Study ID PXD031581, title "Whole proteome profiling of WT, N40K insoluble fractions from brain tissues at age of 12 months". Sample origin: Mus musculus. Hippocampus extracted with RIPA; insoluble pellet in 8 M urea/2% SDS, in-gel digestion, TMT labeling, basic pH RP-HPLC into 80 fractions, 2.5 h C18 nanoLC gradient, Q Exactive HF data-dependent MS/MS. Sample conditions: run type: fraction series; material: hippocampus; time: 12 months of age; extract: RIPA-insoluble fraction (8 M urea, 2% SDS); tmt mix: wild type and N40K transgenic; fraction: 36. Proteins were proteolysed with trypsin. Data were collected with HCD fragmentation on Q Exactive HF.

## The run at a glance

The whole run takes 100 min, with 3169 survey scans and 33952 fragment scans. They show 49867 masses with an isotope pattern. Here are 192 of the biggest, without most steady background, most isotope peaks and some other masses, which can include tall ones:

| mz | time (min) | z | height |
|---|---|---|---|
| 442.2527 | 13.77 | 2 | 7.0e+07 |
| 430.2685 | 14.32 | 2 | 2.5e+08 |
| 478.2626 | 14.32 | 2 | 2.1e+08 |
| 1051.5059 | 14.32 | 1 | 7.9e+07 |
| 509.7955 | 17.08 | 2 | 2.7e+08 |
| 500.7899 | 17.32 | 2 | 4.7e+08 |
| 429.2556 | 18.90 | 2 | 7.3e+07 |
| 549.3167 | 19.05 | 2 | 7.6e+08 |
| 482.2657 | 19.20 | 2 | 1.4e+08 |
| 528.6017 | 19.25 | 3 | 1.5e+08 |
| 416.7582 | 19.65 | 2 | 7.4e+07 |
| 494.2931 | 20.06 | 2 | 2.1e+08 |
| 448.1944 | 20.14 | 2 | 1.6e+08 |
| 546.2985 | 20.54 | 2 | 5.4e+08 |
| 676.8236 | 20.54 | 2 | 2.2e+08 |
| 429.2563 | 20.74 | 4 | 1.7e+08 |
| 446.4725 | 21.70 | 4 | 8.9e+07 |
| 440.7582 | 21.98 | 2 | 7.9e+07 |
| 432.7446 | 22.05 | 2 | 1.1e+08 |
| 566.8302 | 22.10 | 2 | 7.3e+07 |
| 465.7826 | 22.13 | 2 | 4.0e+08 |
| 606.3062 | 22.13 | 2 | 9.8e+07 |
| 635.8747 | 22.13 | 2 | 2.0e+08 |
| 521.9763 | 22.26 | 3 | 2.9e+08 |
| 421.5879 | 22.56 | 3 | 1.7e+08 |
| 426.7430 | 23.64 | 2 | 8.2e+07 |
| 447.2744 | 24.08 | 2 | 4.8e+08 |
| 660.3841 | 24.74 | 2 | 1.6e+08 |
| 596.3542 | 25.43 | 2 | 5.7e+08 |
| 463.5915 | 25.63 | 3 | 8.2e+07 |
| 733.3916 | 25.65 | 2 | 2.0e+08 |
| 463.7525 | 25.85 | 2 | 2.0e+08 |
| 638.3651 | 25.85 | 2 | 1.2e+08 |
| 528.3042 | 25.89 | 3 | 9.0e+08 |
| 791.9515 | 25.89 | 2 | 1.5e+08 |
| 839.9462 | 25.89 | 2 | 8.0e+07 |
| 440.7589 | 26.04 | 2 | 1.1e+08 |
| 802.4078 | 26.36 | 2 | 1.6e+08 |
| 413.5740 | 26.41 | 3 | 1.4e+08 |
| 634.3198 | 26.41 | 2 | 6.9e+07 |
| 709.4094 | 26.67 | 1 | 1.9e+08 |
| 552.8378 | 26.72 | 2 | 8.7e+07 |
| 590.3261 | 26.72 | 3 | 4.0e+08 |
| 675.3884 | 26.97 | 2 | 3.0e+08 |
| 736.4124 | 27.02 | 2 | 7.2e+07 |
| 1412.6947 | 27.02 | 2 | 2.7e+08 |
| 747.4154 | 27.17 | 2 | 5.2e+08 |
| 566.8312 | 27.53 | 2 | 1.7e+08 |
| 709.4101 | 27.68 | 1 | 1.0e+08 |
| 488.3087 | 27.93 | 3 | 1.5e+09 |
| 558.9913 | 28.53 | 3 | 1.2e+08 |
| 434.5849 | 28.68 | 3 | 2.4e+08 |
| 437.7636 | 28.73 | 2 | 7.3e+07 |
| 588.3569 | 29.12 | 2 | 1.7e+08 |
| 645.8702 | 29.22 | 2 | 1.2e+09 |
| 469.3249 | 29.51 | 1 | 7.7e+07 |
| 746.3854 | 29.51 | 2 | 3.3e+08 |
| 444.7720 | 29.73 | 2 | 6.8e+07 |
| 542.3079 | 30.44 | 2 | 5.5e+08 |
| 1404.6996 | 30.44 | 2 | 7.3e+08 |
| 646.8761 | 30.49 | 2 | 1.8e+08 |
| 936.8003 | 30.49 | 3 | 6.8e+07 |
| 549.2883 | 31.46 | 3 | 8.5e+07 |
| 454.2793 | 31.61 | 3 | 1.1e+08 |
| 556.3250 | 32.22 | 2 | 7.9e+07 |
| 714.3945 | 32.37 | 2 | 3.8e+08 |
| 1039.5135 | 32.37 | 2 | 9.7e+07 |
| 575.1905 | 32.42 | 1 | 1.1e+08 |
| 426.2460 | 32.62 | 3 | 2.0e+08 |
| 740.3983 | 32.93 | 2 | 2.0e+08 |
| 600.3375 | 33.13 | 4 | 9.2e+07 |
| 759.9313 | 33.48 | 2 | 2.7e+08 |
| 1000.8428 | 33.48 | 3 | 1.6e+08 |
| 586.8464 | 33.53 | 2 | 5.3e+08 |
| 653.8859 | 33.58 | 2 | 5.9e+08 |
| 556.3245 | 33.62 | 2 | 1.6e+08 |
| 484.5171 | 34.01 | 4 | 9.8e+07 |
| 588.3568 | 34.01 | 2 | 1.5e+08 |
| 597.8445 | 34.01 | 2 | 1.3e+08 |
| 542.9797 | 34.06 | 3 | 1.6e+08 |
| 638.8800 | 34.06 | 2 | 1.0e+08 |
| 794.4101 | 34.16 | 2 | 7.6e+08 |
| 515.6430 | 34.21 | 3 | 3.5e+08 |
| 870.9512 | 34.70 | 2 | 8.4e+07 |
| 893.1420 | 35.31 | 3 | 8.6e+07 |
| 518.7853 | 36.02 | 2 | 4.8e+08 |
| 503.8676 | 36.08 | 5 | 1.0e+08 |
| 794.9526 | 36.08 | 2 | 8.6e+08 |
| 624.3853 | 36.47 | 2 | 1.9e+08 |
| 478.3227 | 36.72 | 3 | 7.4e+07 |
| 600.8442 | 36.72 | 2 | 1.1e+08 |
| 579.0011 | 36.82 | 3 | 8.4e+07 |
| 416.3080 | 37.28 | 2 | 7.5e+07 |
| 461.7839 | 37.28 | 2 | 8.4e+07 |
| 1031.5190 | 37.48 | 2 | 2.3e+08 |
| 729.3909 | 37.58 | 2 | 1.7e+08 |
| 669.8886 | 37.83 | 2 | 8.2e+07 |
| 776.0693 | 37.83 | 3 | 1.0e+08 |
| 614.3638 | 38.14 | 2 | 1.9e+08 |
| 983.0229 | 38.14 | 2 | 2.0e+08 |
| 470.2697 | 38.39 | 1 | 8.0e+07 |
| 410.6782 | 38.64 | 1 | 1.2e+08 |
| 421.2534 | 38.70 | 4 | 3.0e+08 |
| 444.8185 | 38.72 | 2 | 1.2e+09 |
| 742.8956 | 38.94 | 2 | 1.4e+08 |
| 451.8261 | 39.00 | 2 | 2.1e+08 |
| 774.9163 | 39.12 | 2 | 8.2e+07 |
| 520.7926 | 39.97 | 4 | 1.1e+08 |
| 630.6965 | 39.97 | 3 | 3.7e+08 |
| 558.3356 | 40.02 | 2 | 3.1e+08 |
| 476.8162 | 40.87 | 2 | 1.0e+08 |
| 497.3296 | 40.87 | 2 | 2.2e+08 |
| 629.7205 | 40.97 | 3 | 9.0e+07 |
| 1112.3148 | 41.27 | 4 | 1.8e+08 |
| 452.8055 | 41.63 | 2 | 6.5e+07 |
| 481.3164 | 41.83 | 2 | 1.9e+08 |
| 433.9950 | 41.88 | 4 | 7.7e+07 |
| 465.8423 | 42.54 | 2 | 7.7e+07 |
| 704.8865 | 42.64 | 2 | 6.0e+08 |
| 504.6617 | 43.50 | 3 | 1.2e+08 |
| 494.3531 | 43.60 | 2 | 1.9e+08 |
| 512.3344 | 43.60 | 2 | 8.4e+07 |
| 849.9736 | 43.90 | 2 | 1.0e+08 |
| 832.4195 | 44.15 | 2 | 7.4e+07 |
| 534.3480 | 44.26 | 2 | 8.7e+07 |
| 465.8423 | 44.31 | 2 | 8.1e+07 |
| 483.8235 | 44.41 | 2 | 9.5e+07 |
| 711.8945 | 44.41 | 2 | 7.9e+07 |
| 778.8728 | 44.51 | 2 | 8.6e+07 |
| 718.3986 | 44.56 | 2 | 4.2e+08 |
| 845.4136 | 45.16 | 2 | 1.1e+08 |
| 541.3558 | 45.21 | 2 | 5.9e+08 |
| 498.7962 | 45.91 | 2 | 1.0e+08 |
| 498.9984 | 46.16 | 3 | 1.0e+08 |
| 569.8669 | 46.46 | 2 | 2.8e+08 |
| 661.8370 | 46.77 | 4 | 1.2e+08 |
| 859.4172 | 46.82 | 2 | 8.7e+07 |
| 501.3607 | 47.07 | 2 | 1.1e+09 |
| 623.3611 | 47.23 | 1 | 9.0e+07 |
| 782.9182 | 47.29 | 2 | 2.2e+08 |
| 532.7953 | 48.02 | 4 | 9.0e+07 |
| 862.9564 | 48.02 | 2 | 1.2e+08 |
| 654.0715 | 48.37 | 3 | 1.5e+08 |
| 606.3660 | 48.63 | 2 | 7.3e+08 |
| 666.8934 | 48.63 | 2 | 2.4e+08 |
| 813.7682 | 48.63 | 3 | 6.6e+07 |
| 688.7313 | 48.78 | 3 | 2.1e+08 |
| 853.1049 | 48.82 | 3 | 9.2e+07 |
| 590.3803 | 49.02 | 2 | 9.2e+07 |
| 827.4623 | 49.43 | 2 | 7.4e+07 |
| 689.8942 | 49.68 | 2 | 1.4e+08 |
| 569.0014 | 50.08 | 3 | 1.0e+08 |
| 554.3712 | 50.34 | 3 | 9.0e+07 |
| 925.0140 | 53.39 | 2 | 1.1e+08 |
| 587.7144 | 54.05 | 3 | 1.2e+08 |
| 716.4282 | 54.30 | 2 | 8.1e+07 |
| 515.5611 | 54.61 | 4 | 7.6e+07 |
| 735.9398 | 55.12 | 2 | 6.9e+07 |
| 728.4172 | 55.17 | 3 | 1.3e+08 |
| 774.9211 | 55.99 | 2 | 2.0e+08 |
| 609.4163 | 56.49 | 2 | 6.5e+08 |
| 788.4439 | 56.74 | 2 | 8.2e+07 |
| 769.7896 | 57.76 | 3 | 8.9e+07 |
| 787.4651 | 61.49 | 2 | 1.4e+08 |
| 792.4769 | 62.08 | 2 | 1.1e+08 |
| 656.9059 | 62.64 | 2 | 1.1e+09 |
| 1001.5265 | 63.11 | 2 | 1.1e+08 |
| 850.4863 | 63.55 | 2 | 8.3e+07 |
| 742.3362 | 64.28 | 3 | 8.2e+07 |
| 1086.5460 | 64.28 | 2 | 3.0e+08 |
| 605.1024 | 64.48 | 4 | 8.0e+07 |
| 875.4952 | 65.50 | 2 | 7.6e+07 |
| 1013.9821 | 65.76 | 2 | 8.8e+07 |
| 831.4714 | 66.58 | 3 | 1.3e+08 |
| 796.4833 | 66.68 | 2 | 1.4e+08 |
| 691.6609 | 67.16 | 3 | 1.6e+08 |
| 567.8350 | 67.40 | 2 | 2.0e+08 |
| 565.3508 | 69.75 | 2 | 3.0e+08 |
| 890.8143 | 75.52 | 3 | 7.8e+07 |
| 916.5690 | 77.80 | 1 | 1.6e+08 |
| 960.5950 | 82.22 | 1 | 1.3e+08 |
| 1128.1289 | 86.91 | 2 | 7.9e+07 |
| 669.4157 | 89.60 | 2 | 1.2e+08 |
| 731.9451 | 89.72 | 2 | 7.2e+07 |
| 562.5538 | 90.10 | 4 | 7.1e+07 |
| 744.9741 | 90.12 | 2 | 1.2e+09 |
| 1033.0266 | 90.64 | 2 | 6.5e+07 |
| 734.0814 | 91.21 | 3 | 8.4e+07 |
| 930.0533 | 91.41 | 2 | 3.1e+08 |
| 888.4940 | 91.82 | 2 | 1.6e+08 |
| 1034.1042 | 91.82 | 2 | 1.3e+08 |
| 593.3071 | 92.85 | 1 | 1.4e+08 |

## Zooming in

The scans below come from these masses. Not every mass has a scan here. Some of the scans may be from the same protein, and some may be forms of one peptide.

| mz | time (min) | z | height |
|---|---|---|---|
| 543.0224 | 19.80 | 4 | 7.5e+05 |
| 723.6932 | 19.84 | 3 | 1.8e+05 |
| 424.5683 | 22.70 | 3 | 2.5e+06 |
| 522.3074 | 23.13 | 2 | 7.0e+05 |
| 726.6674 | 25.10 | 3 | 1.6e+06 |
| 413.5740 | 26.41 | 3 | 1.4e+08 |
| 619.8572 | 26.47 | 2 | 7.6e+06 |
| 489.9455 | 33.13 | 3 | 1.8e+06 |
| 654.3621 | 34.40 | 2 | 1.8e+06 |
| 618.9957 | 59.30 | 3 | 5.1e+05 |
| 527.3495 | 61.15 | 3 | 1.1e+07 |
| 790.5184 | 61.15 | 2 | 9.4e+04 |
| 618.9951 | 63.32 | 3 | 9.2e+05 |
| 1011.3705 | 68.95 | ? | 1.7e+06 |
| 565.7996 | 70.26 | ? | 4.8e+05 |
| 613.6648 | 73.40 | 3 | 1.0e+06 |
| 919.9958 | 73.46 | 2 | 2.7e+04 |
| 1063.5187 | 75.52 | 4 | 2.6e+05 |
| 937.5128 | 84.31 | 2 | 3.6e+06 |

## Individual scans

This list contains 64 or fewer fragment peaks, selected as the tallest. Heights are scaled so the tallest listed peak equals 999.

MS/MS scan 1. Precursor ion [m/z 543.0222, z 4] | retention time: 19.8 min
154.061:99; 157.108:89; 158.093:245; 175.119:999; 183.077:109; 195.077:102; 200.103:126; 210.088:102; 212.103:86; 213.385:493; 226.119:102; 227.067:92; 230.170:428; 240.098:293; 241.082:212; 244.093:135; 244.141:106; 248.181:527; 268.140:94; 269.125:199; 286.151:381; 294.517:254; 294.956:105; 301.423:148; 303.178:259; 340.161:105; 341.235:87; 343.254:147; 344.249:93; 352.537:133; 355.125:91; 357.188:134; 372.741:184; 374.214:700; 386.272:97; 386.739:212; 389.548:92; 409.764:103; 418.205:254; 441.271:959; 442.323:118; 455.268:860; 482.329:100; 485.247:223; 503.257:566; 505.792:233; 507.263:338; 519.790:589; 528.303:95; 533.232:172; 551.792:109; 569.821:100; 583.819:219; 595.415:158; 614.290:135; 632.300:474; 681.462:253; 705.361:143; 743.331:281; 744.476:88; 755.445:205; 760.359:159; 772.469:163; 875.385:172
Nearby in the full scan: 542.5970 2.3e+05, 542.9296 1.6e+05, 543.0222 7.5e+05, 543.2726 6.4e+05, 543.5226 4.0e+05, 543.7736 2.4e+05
Identified fragments: {"y1": 175.119, "y2": 303.178, "y3": 374.214, "y4": 503.257, "y5": 632.300, "y6": 760.359, "y7": 875.385, "b1": 386.272, "b4": 772.469, "b4 2+": 386.739, "b5 2+": 455.268, "b6 2+": 519.790, "b7 2+": 583.819, "b7 3+": 389.548, "b9 2+": 705.361, "y1-H2O": 157.108, "y1-NH3": 158.093, "y2-NH3": 286.151, "y3-NH3": 357.188, "y4-H2O": 485.247, "y5-H2O": 614.290, "y6-NH3": 743.331, "b2-NH3": 482.329, "b3-NH3": 595.415, "b4-NH3": 755.445, "a4": 744.476, "int AQ": 200.103, "int QD": 244.093, "tag ion": 230.170}
Leading candidate: (+229.16)-RILC(+57.02)HEQQDQEEAQR
Match probability: 0.99
Other contenders: none
Protein: Serine/threonine-protein kinase 16 (Stk16, O88697)

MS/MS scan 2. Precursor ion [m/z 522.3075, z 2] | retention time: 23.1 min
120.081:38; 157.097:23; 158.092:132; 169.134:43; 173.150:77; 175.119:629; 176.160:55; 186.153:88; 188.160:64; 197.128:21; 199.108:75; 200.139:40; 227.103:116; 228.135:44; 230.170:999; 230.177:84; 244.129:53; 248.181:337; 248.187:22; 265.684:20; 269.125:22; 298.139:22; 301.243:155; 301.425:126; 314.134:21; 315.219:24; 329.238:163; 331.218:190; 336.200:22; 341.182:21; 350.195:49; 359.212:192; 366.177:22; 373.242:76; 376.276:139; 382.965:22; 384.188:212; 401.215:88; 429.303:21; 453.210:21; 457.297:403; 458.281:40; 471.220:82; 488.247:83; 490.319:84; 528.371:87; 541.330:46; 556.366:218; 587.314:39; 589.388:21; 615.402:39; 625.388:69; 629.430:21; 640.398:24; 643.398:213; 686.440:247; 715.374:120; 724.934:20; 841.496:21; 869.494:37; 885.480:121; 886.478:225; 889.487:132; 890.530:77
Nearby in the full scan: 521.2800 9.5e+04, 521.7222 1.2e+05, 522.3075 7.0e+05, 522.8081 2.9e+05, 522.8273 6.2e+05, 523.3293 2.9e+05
Identified fragments: {"y1": 175.119, "y3": 401.215, "y4": 488.247, "y5": 587.314, "y6": 715.374, "b1": 329.238, "b2": 457.297, "b3": 556.366, "b4": 643.398, "b6": 869.494, "y1-NH3": 158.092, "y3-NH3": 384.188, "y4-NH3": 471.220, "b4-H2O": 625.388, "a1": 301.243, "a2": 429.303, "a3": 528.371, "a4": 615.402, "a6": 841.496, "int SPE": 314.134, "tag ion": 230.170}
Leading candidate: (+229.16)-VQVSPER
Match probability: 0.99
Other contenders: none
Protein: Basement membrane-specific heparan sulfate proteoglycan core protein (Hspg2, Q05793)

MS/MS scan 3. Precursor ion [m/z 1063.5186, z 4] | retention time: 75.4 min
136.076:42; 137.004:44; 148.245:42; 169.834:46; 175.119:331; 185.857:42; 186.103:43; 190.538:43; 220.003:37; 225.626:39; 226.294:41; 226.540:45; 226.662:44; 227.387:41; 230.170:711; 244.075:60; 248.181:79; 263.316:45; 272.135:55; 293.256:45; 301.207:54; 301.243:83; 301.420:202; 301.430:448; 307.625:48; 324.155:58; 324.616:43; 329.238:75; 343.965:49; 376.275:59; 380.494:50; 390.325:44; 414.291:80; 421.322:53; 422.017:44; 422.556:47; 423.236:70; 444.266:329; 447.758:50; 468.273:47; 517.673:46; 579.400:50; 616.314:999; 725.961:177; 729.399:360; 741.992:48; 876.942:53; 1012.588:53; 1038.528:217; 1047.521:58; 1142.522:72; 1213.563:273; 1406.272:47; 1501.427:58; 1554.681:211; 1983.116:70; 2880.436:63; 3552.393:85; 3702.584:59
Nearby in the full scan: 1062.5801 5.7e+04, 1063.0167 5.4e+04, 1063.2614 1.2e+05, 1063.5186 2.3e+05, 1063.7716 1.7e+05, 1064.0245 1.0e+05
Identified fragments: {"y1": 175.119, "y10": 1142.522, "y11": 1213.563, "y14": 1554.681, "b1": 329.238, "b2": 444.266, "b4": 616.314, "b5": 729.399, "b8": 1038.528, "b14 2+": 876.942, "y2-NH3": 272.135, "a1": 301.243, "Y immonium": 136.076, "tag ion": 230.170}
Leading candidate: (+229.16)-VDGDLPPDSRLENN(+0.98)M(+15.99)LMLPSVRPEDAGTYVC(+57.02)TATNR at M+1
Match probability: 0.40
Other contenders: (+229.16)-VDGDLPPDSRLEN(+0.98)NM(+15.99)LMLPSVRPEDAGTYVC(+57.02)TATNR at M+1 (confidence 0.25); (+229.16)-VDGDLPPDSRLENNM(+15.99)LMLPSVRPEDAGTYVC(+57.02)TATNR at M+2 (confidence 0.10); (+229.16)-VDGDLPPDSRLENNMLM(+15.99)LPSVRPEDAGTYVC(+57.02)TATNR at M+2 (confidence 0.10)
Protein: Basement membrane-specific heparan sulfate proteoglycan core protein (Hspg2, Q05793)

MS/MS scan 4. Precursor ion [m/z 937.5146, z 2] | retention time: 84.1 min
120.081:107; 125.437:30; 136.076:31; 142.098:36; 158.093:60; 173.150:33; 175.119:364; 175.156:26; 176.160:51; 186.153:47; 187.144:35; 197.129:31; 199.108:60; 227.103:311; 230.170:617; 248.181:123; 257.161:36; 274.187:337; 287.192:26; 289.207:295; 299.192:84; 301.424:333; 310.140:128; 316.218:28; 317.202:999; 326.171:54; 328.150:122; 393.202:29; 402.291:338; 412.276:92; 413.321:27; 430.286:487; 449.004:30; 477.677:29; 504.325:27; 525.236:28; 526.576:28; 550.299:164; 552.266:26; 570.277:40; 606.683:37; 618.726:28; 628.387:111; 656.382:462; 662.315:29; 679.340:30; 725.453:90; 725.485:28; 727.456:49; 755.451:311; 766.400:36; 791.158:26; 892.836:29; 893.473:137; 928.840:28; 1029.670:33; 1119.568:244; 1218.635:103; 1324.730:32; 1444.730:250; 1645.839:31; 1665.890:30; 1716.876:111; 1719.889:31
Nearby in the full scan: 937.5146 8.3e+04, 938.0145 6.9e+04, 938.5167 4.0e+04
Identified fragments: {"y1": 175.119, "y2": 274.187, "y4": 550.299, "y5": 679.340, "y7": 893.473, "y9": 1119.568, "y10": 1218.635, "y12": 1444.730, "b1": 317.202, "b2": 430.286, "b4": 656.382, "b5": 755.451, "b10": 1324.730, "y1-NH3": 158.093, "y2-NH3": 257.161, "y5-NH3": 662.315, "b2-H2O": 412.276, "a1": 289.207, "a2": 402.291, "a4": 628.387, "a5": 727.456, "int VP": 197.129, "int PE-CO": 199.108, "int PE": 227.103, "int PET-H2O": 310.140, "int PEV": 326.171, "int PET": 328.150, "int PEVPE": 552.266, "int PETIE": 570.277, "F immonium": 120.081, "tag ion": 230.170}
Leading candidate: (+229.16)-SLPEVPETIEFEVR
Match probability: 0.99
Other contenders: none
Protein: Basement membrane-specific heparan sulfate proteoglycan core protein (Hspg2, Q05793)

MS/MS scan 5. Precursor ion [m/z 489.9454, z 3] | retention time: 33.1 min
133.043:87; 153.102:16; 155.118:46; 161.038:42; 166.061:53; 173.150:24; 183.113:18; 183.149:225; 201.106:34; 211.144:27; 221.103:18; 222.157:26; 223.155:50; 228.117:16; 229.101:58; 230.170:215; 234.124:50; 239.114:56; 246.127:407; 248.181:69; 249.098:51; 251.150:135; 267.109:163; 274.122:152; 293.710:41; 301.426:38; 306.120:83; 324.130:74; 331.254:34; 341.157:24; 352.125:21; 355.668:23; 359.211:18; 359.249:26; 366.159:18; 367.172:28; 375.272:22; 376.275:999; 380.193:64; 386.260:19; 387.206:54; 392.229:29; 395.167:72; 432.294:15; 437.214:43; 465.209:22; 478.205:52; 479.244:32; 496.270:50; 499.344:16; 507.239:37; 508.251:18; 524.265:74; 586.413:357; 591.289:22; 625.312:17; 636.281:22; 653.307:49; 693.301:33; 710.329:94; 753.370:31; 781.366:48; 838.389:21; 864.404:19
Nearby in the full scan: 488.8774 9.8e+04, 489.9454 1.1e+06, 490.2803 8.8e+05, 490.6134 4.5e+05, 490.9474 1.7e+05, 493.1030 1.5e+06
Identified fragments: {"y1": 376.275, "y3": 586.413, "y3 2+": 293.710, "b2": 274.122, "b3": 387.206, "b4": 524.265, "b5": 653.307, "b6": 710.329, "b6 2+": 355.668, "b7": 781.366, "y1-NH3": 359.249, "b8-H2O": 864.404, "a1": 133.043, "a2": 246.127, "a3": 359.211, "a4": 496.270, "a5": 625.312, "a7": 753.370, "int PI-CO": 183.149, "int PI": 211.144, "int IH-CO": 223.155, "int HE-CO": 239.114, "int HE-H2O": 249.098, "int IH": 251.150, "int HE": 267.109, "int HEG-H2O": 306.120, "int HEG": 324.130, "int IHE": 380.193, "int HEGA": 395.167, "int IHEG": 437.214, "tag ion": 230.170}
Leading candidate: C(+57.02)LIHEGATPIK(+229.16)
Match probability: 0.99
Other contenders: none
Protein: a variant or close relative of Basement membrane-specific heparan sulfate proteoglycan core protein (Hspg2, Q05793)

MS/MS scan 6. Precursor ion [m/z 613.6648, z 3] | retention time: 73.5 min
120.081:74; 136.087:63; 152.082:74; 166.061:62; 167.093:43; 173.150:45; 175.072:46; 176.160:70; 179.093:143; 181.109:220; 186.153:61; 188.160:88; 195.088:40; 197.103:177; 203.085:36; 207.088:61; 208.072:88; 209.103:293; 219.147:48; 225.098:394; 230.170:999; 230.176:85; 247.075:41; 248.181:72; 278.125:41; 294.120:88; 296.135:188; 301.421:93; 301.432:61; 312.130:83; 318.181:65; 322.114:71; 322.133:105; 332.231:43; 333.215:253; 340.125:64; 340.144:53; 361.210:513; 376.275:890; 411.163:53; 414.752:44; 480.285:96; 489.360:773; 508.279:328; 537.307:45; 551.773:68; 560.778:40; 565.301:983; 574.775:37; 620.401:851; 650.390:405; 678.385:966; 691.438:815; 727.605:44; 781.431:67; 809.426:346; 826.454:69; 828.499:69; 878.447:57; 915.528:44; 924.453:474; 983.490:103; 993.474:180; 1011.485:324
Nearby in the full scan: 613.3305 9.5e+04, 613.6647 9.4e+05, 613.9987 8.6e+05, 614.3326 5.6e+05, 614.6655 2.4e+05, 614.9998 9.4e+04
Identified fragments: {"y1": 376.275, "y2": 489.360, "y3": 620.401, "y4": 691.438, "y5": 828.499, "y5 2+": 414.752, "y6": 915.528, "b1": 361.210, "b2": 508.279, "b3": 565.301, "b4": 678.385, "b5": 809.426, "b6": 924.453, "b7": 1011.485, "b8 2+": 574.775, "b7-H2O": 993.474, "a1": 333.215, "a2": 480.285, "a3": 537.307, "a4": 650.390, "a5": 781.431, "a7": 983.490, "int HA-CO": 181.109, "int SH-CO": 197.103, "int AM": 203.085, "int SH-H2O": 207.088, "int HA": 209.103, "int SH": 225.098, "int MN(+0.98)": 247.075, "int SHA-H2O": 278.125, "int SHA": 296.135, "int FGL": 318.181, "int N(+0.98)SH-H2O": 322.114, "int N(+0.98)SH": 340.125, "int HAM": 340.144, "int N(+0.98)SHA": 411.163, "F immonium": 120.081, "tag ion": 230.170}
Leading candidate: (+229.16)-MFGLMN(+0.98)SHAMLK(+229.16)
Match probability: 0.99
Other contenders: none
Protein: Basement membrane-specific heparan sulfate proteoglycan core protein (Hspg2, Q05793)

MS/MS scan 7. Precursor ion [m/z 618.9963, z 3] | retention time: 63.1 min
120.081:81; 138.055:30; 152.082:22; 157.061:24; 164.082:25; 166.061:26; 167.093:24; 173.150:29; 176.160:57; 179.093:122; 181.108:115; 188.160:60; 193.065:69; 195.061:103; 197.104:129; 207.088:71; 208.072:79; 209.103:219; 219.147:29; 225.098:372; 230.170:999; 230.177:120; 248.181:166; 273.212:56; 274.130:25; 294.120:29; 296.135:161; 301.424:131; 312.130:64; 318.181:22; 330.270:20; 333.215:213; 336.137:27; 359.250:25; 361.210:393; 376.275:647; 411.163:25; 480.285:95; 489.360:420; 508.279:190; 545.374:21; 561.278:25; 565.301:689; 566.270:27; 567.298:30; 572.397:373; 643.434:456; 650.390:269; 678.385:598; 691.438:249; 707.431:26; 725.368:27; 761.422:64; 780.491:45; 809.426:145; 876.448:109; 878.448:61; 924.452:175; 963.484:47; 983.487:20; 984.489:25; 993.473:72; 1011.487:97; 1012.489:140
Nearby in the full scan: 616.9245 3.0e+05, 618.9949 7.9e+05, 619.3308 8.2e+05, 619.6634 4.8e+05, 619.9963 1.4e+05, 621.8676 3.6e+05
Relative to scan 6, this peptide measures about 15.99 Da heavier. Shared peaks include scan 6's b2, b3, b4, b5, b6, b7, y1 and y2. Moved by the same mass: scan 6's y4 to 707.431.
Identified fragments: {"y1": 376.275, "y2": 489.360, "y4": 707.431, "b1": 361.210, "b2": 508.279, "b3": 565.301, "b4": 678.385, "b5": 809.426, "b6": 924.452, "b7": 1011.487, "y1-NH3": 359.250, "y3-CH4SO": 572.397, "y4-CH4SO": 643.434, "y5-CH4SO": 780.491, "b7-H2O": 993.473, "a1": 333.215, "a2": 480.285, "a4": 650.390, "a7": 983.487, "int HA-CO": 181.108, "int SH-CO": 197.104, "int SH-H2O": 207.088, "int HA": 209.103, "int SH": 225.098, "int SHA": 296.135, "int FGL": 318.181, "int N(+0.98)SHA": 411.163, "F immonium": 120.081, "tag ion": 230.170, "a7 iso1": 984.489}
Leading candidate: (+229.16)-MFGLMN(+0.98)SHAM(+15.99)LK(+229.16)
Match probability: 0.90
Other contenders: none
Protein: Basement membrane-specific heparan sulfate proteoglycan core protein (Hspg2, Q05793)

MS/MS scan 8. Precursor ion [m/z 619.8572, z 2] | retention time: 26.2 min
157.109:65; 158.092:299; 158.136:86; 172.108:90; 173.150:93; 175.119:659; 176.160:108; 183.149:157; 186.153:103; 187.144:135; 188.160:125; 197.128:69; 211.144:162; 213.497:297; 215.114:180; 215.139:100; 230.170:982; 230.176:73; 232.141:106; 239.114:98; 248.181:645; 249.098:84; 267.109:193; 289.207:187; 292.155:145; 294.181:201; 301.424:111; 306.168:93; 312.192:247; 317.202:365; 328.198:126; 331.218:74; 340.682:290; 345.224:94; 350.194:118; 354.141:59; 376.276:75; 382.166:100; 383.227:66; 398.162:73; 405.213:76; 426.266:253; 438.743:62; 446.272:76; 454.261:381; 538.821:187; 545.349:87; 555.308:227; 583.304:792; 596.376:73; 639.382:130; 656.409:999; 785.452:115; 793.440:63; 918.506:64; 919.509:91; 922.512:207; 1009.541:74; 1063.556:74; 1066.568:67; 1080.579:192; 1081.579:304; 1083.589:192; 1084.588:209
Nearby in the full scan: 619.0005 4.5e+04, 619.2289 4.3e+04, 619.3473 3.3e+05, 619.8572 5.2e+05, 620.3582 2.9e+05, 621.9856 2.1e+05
Identified fragments: {"y1": 175.119, "y2": 232.141, "y3": 345.224, "y4": 446.272, "y6": 656.409, "y7": 785.452, "y8": 922.512, "b1": 317.202, "b2": 454.261, "b3": 583.304, "b4 2+": 340.682, "b5": 793.440, "y1-H2O": 157.109, "y1-NH3": 158.092, "y2-NH3": 215.114, "y3-NH3": 328.198, "y6-NH3": 639.382, "b6-H2O 2+": 438.743, "a1": 289.207, "a2": 426.266, "a3": 555.308, "int PL-CO": 183.149, "int LT-CO": 187.144, "int LT-H2O": 197.128, "int PL": 211.144, "int LT": 215.139, "int HE-CO": 239.114, "int HE-H2O": 249.098, "int HE": 267.109, "int PLT-H2O": 294.181, "int PLT": 312.192, "tag ion": 230.170}
Leading candidate: (+229.16)-SHEPLTLGR
Match probability: 0.99
Other contenders: none
Protein: a variant or close relative of Basement membrane-specific heparan sulfate proteoglycan core protein (Hspg2, Q05793)

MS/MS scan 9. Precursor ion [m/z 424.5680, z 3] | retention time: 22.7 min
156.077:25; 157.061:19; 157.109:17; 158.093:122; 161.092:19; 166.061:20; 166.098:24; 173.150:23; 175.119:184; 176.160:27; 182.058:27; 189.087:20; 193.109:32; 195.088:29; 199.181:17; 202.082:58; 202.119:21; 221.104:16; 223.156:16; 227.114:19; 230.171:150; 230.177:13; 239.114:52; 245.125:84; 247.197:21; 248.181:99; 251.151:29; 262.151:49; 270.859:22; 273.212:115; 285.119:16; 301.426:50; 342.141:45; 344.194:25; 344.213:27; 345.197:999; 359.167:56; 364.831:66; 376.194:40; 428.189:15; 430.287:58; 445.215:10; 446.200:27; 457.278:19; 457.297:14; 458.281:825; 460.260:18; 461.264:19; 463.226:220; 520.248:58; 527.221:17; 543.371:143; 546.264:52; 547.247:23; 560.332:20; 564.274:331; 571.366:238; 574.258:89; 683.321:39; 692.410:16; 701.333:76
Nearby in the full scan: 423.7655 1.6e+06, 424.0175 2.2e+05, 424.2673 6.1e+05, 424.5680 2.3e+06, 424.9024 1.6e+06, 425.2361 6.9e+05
Identified fragments: {"y1": 175.119, "y2": 262.151, "y3": 376.194, "y4": 463.226, "y5": 564.274, "y6": 701.333, "b1": 345.197, "b2": 458.281, "b3": 571.366, "y1-H2O": 157.109, "y1-NH3": 158.093, "y2-NH3": 245.125, "y3-NH3": 359.167, "y4-H2O": 445.215, "y4-NH3": 446.200, "y5-H2O": 546.264, "y5-NH3": 547.247, "y6-H2O": 683.321, "a2": 430.287, "a3": 543.371, "int TS-CO": 161.092, "int TS": 189.087, "int SN": 202.082, "int HT-H2O": 221.104, "int IH-CO": 223.156, "int HT": 239.114, "int IH": 251.151, "tag ion": 230.171}
Leading candidate: (+229.16)-N(+0.98)LIHTSNSR
Match probability: 0.99
Other contenders: none
Protein: Basement membrane-specific heparan sulfate proteoglycan core protein (Hspg2, Q05793)

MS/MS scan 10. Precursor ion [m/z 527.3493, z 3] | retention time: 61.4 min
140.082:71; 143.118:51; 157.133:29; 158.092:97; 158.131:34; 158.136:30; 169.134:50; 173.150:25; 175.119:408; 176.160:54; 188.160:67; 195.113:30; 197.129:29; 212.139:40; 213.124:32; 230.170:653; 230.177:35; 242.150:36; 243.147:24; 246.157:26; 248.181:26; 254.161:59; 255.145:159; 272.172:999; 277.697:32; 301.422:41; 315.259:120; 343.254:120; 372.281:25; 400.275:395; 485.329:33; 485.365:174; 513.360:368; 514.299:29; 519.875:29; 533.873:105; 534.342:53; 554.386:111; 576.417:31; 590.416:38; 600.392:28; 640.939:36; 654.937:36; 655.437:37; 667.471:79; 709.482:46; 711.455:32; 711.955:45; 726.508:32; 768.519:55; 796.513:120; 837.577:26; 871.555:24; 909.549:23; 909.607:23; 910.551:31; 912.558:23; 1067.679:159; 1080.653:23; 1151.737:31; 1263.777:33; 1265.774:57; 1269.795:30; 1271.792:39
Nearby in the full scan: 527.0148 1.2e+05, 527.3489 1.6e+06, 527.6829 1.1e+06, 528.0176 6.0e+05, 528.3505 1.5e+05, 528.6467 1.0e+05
Identified fragments: {"y1": 175.119, "y2": 272.172, "y4": 514.299, "y5": 871.555, "y7": 1067.679, "y7 2+": 534.342, "b1": 343.254, "b2": 400.275, "b3": 513.360, "b5": 709.482, "b6 2+": 533.873, "b7 2+": 590.416, "b8 2+": 654.937, "y1-NH3": 158.092, "y2-H2O": 254.161, "y2-NH3": 255.145, "a1": 315.259, "a2": 372.281, "a3": 485.365, "int PV-CO": 169.134, "int PV": 197.129, "int PVK(+229.16)": 554.386, "int K(+229.16)LE": 600.392, "int IPVK(+229.16)": 667.471, "int PVK(+229.16)LE": 796.513, "tag ion": 230.170, "b8 2+ iso1": 655.437}
Leading candidate: (+229.16)-LGIPVK(+229.16)LEPR
Match probability: 0.99
Other contenders: none
Protein: Basement membrane-specific heparan sulfate proteoglycan core protein (Hspg2, Q05793)

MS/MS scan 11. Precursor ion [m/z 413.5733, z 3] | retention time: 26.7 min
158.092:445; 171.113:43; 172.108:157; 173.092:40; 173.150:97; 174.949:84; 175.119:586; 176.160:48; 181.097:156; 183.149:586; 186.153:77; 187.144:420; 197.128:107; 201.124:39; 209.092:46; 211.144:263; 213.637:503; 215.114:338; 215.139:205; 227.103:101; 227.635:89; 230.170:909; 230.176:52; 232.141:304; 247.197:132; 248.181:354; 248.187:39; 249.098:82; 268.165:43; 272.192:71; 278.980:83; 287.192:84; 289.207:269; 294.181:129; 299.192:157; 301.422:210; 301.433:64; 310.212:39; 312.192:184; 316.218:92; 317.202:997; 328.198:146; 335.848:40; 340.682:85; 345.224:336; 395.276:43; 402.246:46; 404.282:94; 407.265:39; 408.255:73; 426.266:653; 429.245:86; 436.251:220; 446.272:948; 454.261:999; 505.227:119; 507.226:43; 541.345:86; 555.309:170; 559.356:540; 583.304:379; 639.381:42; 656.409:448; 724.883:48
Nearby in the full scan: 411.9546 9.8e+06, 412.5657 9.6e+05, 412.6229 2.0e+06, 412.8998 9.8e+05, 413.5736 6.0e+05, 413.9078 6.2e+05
Same neutral mass as scan 8, at another charge and at about the same time. Shared peaks include that scan's b2, b3, b4 2+, y1, y2, y3, y4 and y6.
Identified fragments: {"y1": 175.119, "y2": 232.141, "y3": 345.224, "y4": 446.272, "y5": 559.356, "y6": 656.409, "b1": 317.202, "b2": 454.261, "b2 2+": 227.635, "b3": 583.304, "b4 2+": 340.682, "y1-NH3": 158.092, "y2-NH3": 215.114, "y3-NH3": 328.198, "y4-NH3": 429.245, "y5-H2O": 541.345, "y6-NH3": 639.381, "b2-H2O": 436.251, "a1": 289.207, "a2": 426.266, "a3": 555.309, "int LG": 171.113, "int PL-CO": 183.149, "int LT-CO": 187.144, "int LT-H2O": 197.128, "int EP-H2O": 209.092, "int PL": 211.144, "int LT": 215.139, "int EP": 227.103, "int PLT-H2O": 294.181, "int PLT": 312.192, "tag ion": 230.170}
Leading candidate: (+229.16)-SHEPLTLGR
Match probability: 0.99
Other contenders: none
Protein: a variant or close relative of Basement membrane-specific heparan sulfate proteoglycan core protein (Hspg2, Q05793)

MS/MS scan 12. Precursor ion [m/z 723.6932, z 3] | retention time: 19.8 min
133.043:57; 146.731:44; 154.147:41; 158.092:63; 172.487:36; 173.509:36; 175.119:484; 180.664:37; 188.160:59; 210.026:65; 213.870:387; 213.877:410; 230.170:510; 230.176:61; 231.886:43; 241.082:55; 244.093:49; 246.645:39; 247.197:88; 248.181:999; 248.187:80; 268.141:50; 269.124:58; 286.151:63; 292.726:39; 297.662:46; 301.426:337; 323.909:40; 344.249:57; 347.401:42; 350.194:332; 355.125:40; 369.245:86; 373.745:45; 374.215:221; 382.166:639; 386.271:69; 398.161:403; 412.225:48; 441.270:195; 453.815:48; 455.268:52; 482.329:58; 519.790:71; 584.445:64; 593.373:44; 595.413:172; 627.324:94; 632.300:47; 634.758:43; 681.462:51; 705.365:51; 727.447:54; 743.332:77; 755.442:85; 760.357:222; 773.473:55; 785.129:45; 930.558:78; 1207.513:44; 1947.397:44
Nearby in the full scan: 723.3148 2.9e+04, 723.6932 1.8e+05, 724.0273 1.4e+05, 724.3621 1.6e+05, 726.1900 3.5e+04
The same neutral mass as scan 1, in a different charge state and at about the same time. The peaks in common include that scan's b1, b5 2+, b6 2+, b9 2+, y1, y3, y5 and y6.
Identified fragments: {"y1": 175.119, "y3": 374.215, "y5": 632.300, "y6": 760.357, "b1": 386.271, "b5 2+": 455.268, "b6 2+": 519.790, "b9 2+": 705.365, "y1-NH3": 158.092, "y2-NH3": 286.151, "y6-NH3": 743.332, "b2-NH3": 482.329, "b3-NH3": 595.413, "b4-NH3": 755.442, "a3": 584.445, "C(cam) immonium": 133.043, "tag ion": 230.170}
Leading candidate: (+229.16)-RILC(+57.02)HEQQDQEEAQR
Match probability: 0.99
Other contenders: none
Protein: Serine/threonine-protein kinase 16 (Stk16, O88697)

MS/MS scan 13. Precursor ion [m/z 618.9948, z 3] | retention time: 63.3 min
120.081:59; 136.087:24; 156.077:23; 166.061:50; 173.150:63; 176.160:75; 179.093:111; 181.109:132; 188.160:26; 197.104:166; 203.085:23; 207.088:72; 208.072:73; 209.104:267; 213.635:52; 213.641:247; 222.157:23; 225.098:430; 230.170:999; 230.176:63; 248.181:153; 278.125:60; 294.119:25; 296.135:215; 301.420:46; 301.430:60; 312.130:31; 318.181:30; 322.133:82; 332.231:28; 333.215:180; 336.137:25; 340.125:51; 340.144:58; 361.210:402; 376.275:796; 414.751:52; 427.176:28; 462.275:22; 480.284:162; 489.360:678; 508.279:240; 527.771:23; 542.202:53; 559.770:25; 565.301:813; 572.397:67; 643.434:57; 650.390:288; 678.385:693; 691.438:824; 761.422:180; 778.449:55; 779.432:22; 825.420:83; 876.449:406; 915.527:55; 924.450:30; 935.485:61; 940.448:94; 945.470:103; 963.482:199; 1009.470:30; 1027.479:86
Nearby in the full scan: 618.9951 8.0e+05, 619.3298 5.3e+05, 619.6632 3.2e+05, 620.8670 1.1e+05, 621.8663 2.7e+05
Same precursor as scan 7 and at about the same time. A modification may sit on another residue here, which would move the fragments between the two sites. The peaks in common include scan 7's b1, b2, b3, b4, y1 and y2.
Identified fragments: {"y1": 376.275, "y2": 489.360, "y4": 691.438, "y5 2+": 414.751, "y6": 915.527, "b1": 361.210, "b2": 508.279, "b3": 565.301, "b4": 678.385, "b5": 825.420, "b6": 940.448, "b7": 1027.479, "b5-CH4SO": 761.422, "b6-CH4SO": 876.449, "b7-CH4SO": 963.482, "b7-H2O": 1009.470, "a1": 333.215, "a2": 480.284, "a4": 650.390, "int HA-CO": 181.109, "int SH-CO": 197.104, "int AM": 203.085, "int SH-H2O": 207.088, "int HA": 209.104, "int SH": 225.098, "int SHA-H2O": 278.125, "int SHA": 296.135, "int FGL": 318.181, "int N(+0.98)SH": 340.125, "int HAM": 340.144, "int SHAM": 427.176, "F immonium": 120.081, "tag ion": 230.170}
Leading candidate: (+229.16)-MFGLM(+15.99)N(+0.98)SHAMLK(+229.16)
Match probability: 0.99
Other contenders: none
Protein: Basement membrane-specific heparan sulfate proteoglycan core protein (Hspg2, Q05793)

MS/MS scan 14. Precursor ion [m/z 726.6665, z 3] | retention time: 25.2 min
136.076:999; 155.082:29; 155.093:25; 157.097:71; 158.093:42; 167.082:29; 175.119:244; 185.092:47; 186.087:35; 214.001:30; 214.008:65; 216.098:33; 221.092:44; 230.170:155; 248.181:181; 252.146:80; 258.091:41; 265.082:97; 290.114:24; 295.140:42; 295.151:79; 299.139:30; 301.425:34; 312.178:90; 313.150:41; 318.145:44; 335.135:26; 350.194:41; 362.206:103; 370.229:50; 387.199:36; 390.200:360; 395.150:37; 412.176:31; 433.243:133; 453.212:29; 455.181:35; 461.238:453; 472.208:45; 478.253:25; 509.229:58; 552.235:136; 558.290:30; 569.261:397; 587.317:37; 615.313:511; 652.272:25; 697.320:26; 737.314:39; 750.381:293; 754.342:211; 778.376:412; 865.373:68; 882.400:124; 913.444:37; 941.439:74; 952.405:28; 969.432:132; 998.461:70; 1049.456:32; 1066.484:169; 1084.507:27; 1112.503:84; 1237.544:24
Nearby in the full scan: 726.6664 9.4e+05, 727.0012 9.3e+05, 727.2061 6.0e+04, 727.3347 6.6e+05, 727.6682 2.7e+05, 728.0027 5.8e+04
Identified fragments: {"y1": 175.119, "y2": 312.178, "y3": 472.208, "y4": 569.261, "y5": 697.320, "y6": 754.342, "y7": 882.400, "y8": 969.432, "y9": 1066.484, "y11": 1237.544, "b1": 390.200, "b2": 461.238, "b3": 558.290, "b4": 615.313, "b5": 778.376, "b6": 941.439, "b7": 998.461, "b8": 1112.503, "y1-NH3": 158.093, "y2-NH3": 295.151, "y3-NH3": 455.181, "y4-NH3": 552.235, "y6-NH3": 737.314, "y7-NH3": 865.373, "y8-NH3": 952.405, "y9-NH3": 1049.456, "a1": 362.206, "a2": 433.243, "a4": 587.317, "a5": 750.381, "a6": 913.444, "a8": 1084.507, "int PG": 155.082, "int PS-CO": 157.097, "int PS-H2O": 167.082, "int PS": 185.092, "int QG": 186.087, "int SQ": 216.098, "int GY": 221.092, "int PC(+57.02)": 258.091, "int PSQ-H2O": 295.140, "int PSQ": 313.150, "int PGY": 318.145, "int YGN": 335.135, "int PC(+57.02)H": 395.150, "int PGYYGN": 652.272, "Y immonium": 136.076, "tag ion": 230.170}
Leading candidate: (+229.16)-C(+57.02)APGYYGNPSQGQPC(+57.02)HR
Match probability: 0.99
Other contenders: none
Protein: Basement membrane-specific heparan sulfate proteoglycan core protein (Hspg2, Q05793)

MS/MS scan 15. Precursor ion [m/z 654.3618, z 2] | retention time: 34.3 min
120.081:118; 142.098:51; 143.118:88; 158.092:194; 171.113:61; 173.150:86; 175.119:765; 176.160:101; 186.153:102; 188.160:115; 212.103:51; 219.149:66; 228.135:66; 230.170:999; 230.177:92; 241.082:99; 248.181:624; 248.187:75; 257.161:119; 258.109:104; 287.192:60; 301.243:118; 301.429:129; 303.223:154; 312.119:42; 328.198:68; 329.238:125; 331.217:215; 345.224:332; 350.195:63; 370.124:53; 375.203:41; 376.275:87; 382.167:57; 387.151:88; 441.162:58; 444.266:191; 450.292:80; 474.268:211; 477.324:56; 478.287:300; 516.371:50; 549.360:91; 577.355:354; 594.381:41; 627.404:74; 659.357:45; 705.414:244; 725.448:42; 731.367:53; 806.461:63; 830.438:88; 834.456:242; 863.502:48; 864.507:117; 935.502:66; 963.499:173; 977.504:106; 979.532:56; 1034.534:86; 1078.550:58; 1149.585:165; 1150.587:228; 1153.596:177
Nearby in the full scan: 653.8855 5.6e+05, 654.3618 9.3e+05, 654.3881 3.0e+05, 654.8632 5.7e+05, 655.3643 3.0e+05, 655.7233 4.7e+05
Identified fragments: {"y1": 175.119, "y3": 345.224, "y4": 474.268, "y6": 731.367, "y7": 830.438, "y8": 977.504, "b1": 331.217, "b2": 478.287, "b3": 577.355, "b4": 705.414, "b5": 834.456, "b6": 963.499, "b7": 1034.534, "y1-NH3": 158.092, "y2-NH3": 257.161, "y3-NH3": 328.198, "a1": 303.223, "a2": 450.292, "a3": 549.360, "a5": 806.461, "a6": 935.502, "int AV-CO": 143.118, "int AV": 171.113, "int VQ": 228.135, "int QE": 258.109, "int FVQ": 375.203, "int QEE": 387.151, "F immonium": 120.081, "tag ion": 230.170}
Leading candidate: (+229.16)-TFVQEEAVR
Match probability: 0.99
Other contenders: none
Protein: Centrosomal protein of 97 kDa (Cep97, Q9CZ62)

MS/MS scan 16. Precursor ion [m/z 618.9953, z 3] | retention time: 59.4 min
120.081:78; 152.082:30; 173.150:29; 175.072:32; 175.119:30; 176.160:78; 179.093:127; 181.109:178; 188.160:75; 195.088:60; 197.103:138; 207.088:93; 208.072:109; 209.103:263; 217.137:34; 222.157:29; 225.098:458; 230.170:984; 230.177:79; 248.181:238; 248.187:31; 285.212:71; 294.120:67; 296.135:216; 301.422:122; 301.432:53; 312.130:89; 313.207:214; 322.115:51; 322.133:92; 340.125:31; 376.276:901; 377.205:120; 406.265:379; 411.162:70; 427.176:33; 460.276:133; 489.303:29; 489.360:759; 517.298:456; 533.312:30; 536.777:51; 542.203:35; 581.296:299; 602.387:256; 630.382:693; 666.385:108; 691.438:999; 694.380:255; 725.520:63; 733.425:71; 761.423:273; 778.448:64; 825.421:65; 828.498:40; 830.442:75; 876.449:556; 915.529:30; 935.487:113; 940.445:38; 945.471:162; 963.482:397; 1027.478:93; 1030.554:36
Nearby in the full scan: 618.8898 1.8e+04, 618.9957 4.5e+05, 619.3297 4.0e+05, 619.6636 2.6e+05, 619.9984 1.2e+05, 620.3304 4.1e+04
Same precursor as scan 13, but 4 min earlier. A modification may sit on another residue here, which would move the fragments between the two sites. The peaks in common include that scan's b5, b6, b7, y1, y2, y4 and y6.
Identified fragments: {"y1": 376.276, "y2": 489.360, "y4": 691.438, "y5": 828.498, "y6": 915.529, "y7": 1030.554, "b1": 377.205, "b3": 581.296, "b4": 694.380, "b5": 825.421, "b6": 940.445, "b7": 1027.478, "y3-H2O": 602.387, "b2-CH4SO": 460.276, "b3-CH4SO": 517.298, "b4-CH4SO": 630.382, "b5-CH4SO": 761.423, "b6-CH4SO": 876.449, "b7-CH4SO": 963.482, "a4": 666.385, "int SHA": 296.135, "int N(+0.98)SH-H2O": 322.115, "int N(+0.98)SH": 340.125, "int N(+0.98)SHA": 411.162, "int SHAM": 427.176, "F immonium": 120.081, "tag ion": 230.170}
Leading candidate: (+229.16)-M(+15.99)FGLMN(+0.98)SHAMLK(+229.16)
Match probability: 0.99
Other contenders: none
Protein: Basement membrane-specific heparan sulfate proteoglycan core protein (Hspg2, Q05793)

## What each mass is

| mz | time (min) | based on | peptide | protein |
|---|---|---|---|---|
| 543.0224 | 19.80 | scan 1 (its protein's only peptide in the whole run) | (+229.16)-RILC(+57.02)HEQQDQEEAQR | Stk16 (rests on one peptide) |
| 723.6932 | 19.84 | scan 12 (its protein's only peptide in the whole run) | (+229.16)-RILC(+57.02)HEQQDQEEAQR | Stk16 (rests on one peptide) |
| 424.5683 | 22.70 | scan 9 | (+229.16)-N(+0.98)LIHTSNSR | Hspg2 |
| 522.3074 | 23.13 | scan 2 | (+229.16)-VQVSPER | Hspg2 |
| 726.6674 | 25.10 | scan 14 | (+229.16)-C(+57.02)APGYYGNPSQGQPC(+57.02)HR | Hspg2 |
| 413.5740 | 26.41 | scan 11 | (+229.16)-SHEPLTLGR | a variant or close relative of Hspg2 |
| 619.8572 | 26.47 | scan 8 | (+229.16)-SHEPLTLGR | a variant or close relative of Hspg2 |
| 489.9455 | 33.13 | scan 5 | C(+57.02)LIHEGATPIK(+229.16) | a variant or close relative of Hspg2 |
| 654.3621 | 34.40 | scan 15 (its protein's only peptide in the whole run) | (+229.16)-TFVQEEAVR | Cep97 (rests on one peptide) |
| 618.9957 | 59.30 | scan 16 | (+229.16)-M(+15.99)FGLMN(+0.98)SHAMLK(+229.16) | Hspg2 |
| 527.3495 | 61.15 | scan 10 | (+229.16)-LGIPVK(+229.16)LEPR | Hspg2 |
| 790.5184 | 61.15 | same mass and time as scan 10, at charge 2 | (+229.16)-LGIPVK(+229.16)LEPR | Hspg2 |
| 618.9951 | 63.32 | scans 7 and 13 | (+229.16)-MFGLM(+15.99)N(+0.98)SHAMLK(+229.16) | Hspg2 |
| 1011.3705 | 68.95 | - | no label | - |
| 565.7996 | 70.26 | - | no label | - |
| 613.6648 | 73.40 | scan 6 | (+229.16)-MFGLMN(+0.98)SHAMLK(+229.16) | Hspg2 |
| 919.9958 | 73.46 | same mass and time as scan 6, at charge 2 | (+229.16)-MFGLMN(+0.98)SHAMLK(+229.16) | Hspg2 |
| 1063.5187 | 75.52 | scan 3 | (+229.16)-VDGDLPPDSRLENN(+0.98)M(+15.99)LMLPSVRPEDAGTYVC(+57.02)TATNR at M+1 (modification uncertain) | Hspg2 |
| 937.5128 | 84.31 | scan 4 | (+229.16)-SLPEVPETIEFEVR | Hspg2 |

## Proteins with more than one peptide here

- Scans 2, 3, 4, 5, 6, 7, 8, 9, 10, 11, 13, 14 and 16: 9 peptides of Basement membrane-specific heparan sulfate proteoglycan core protein (Hspg2, Q05793) or of its close relatives.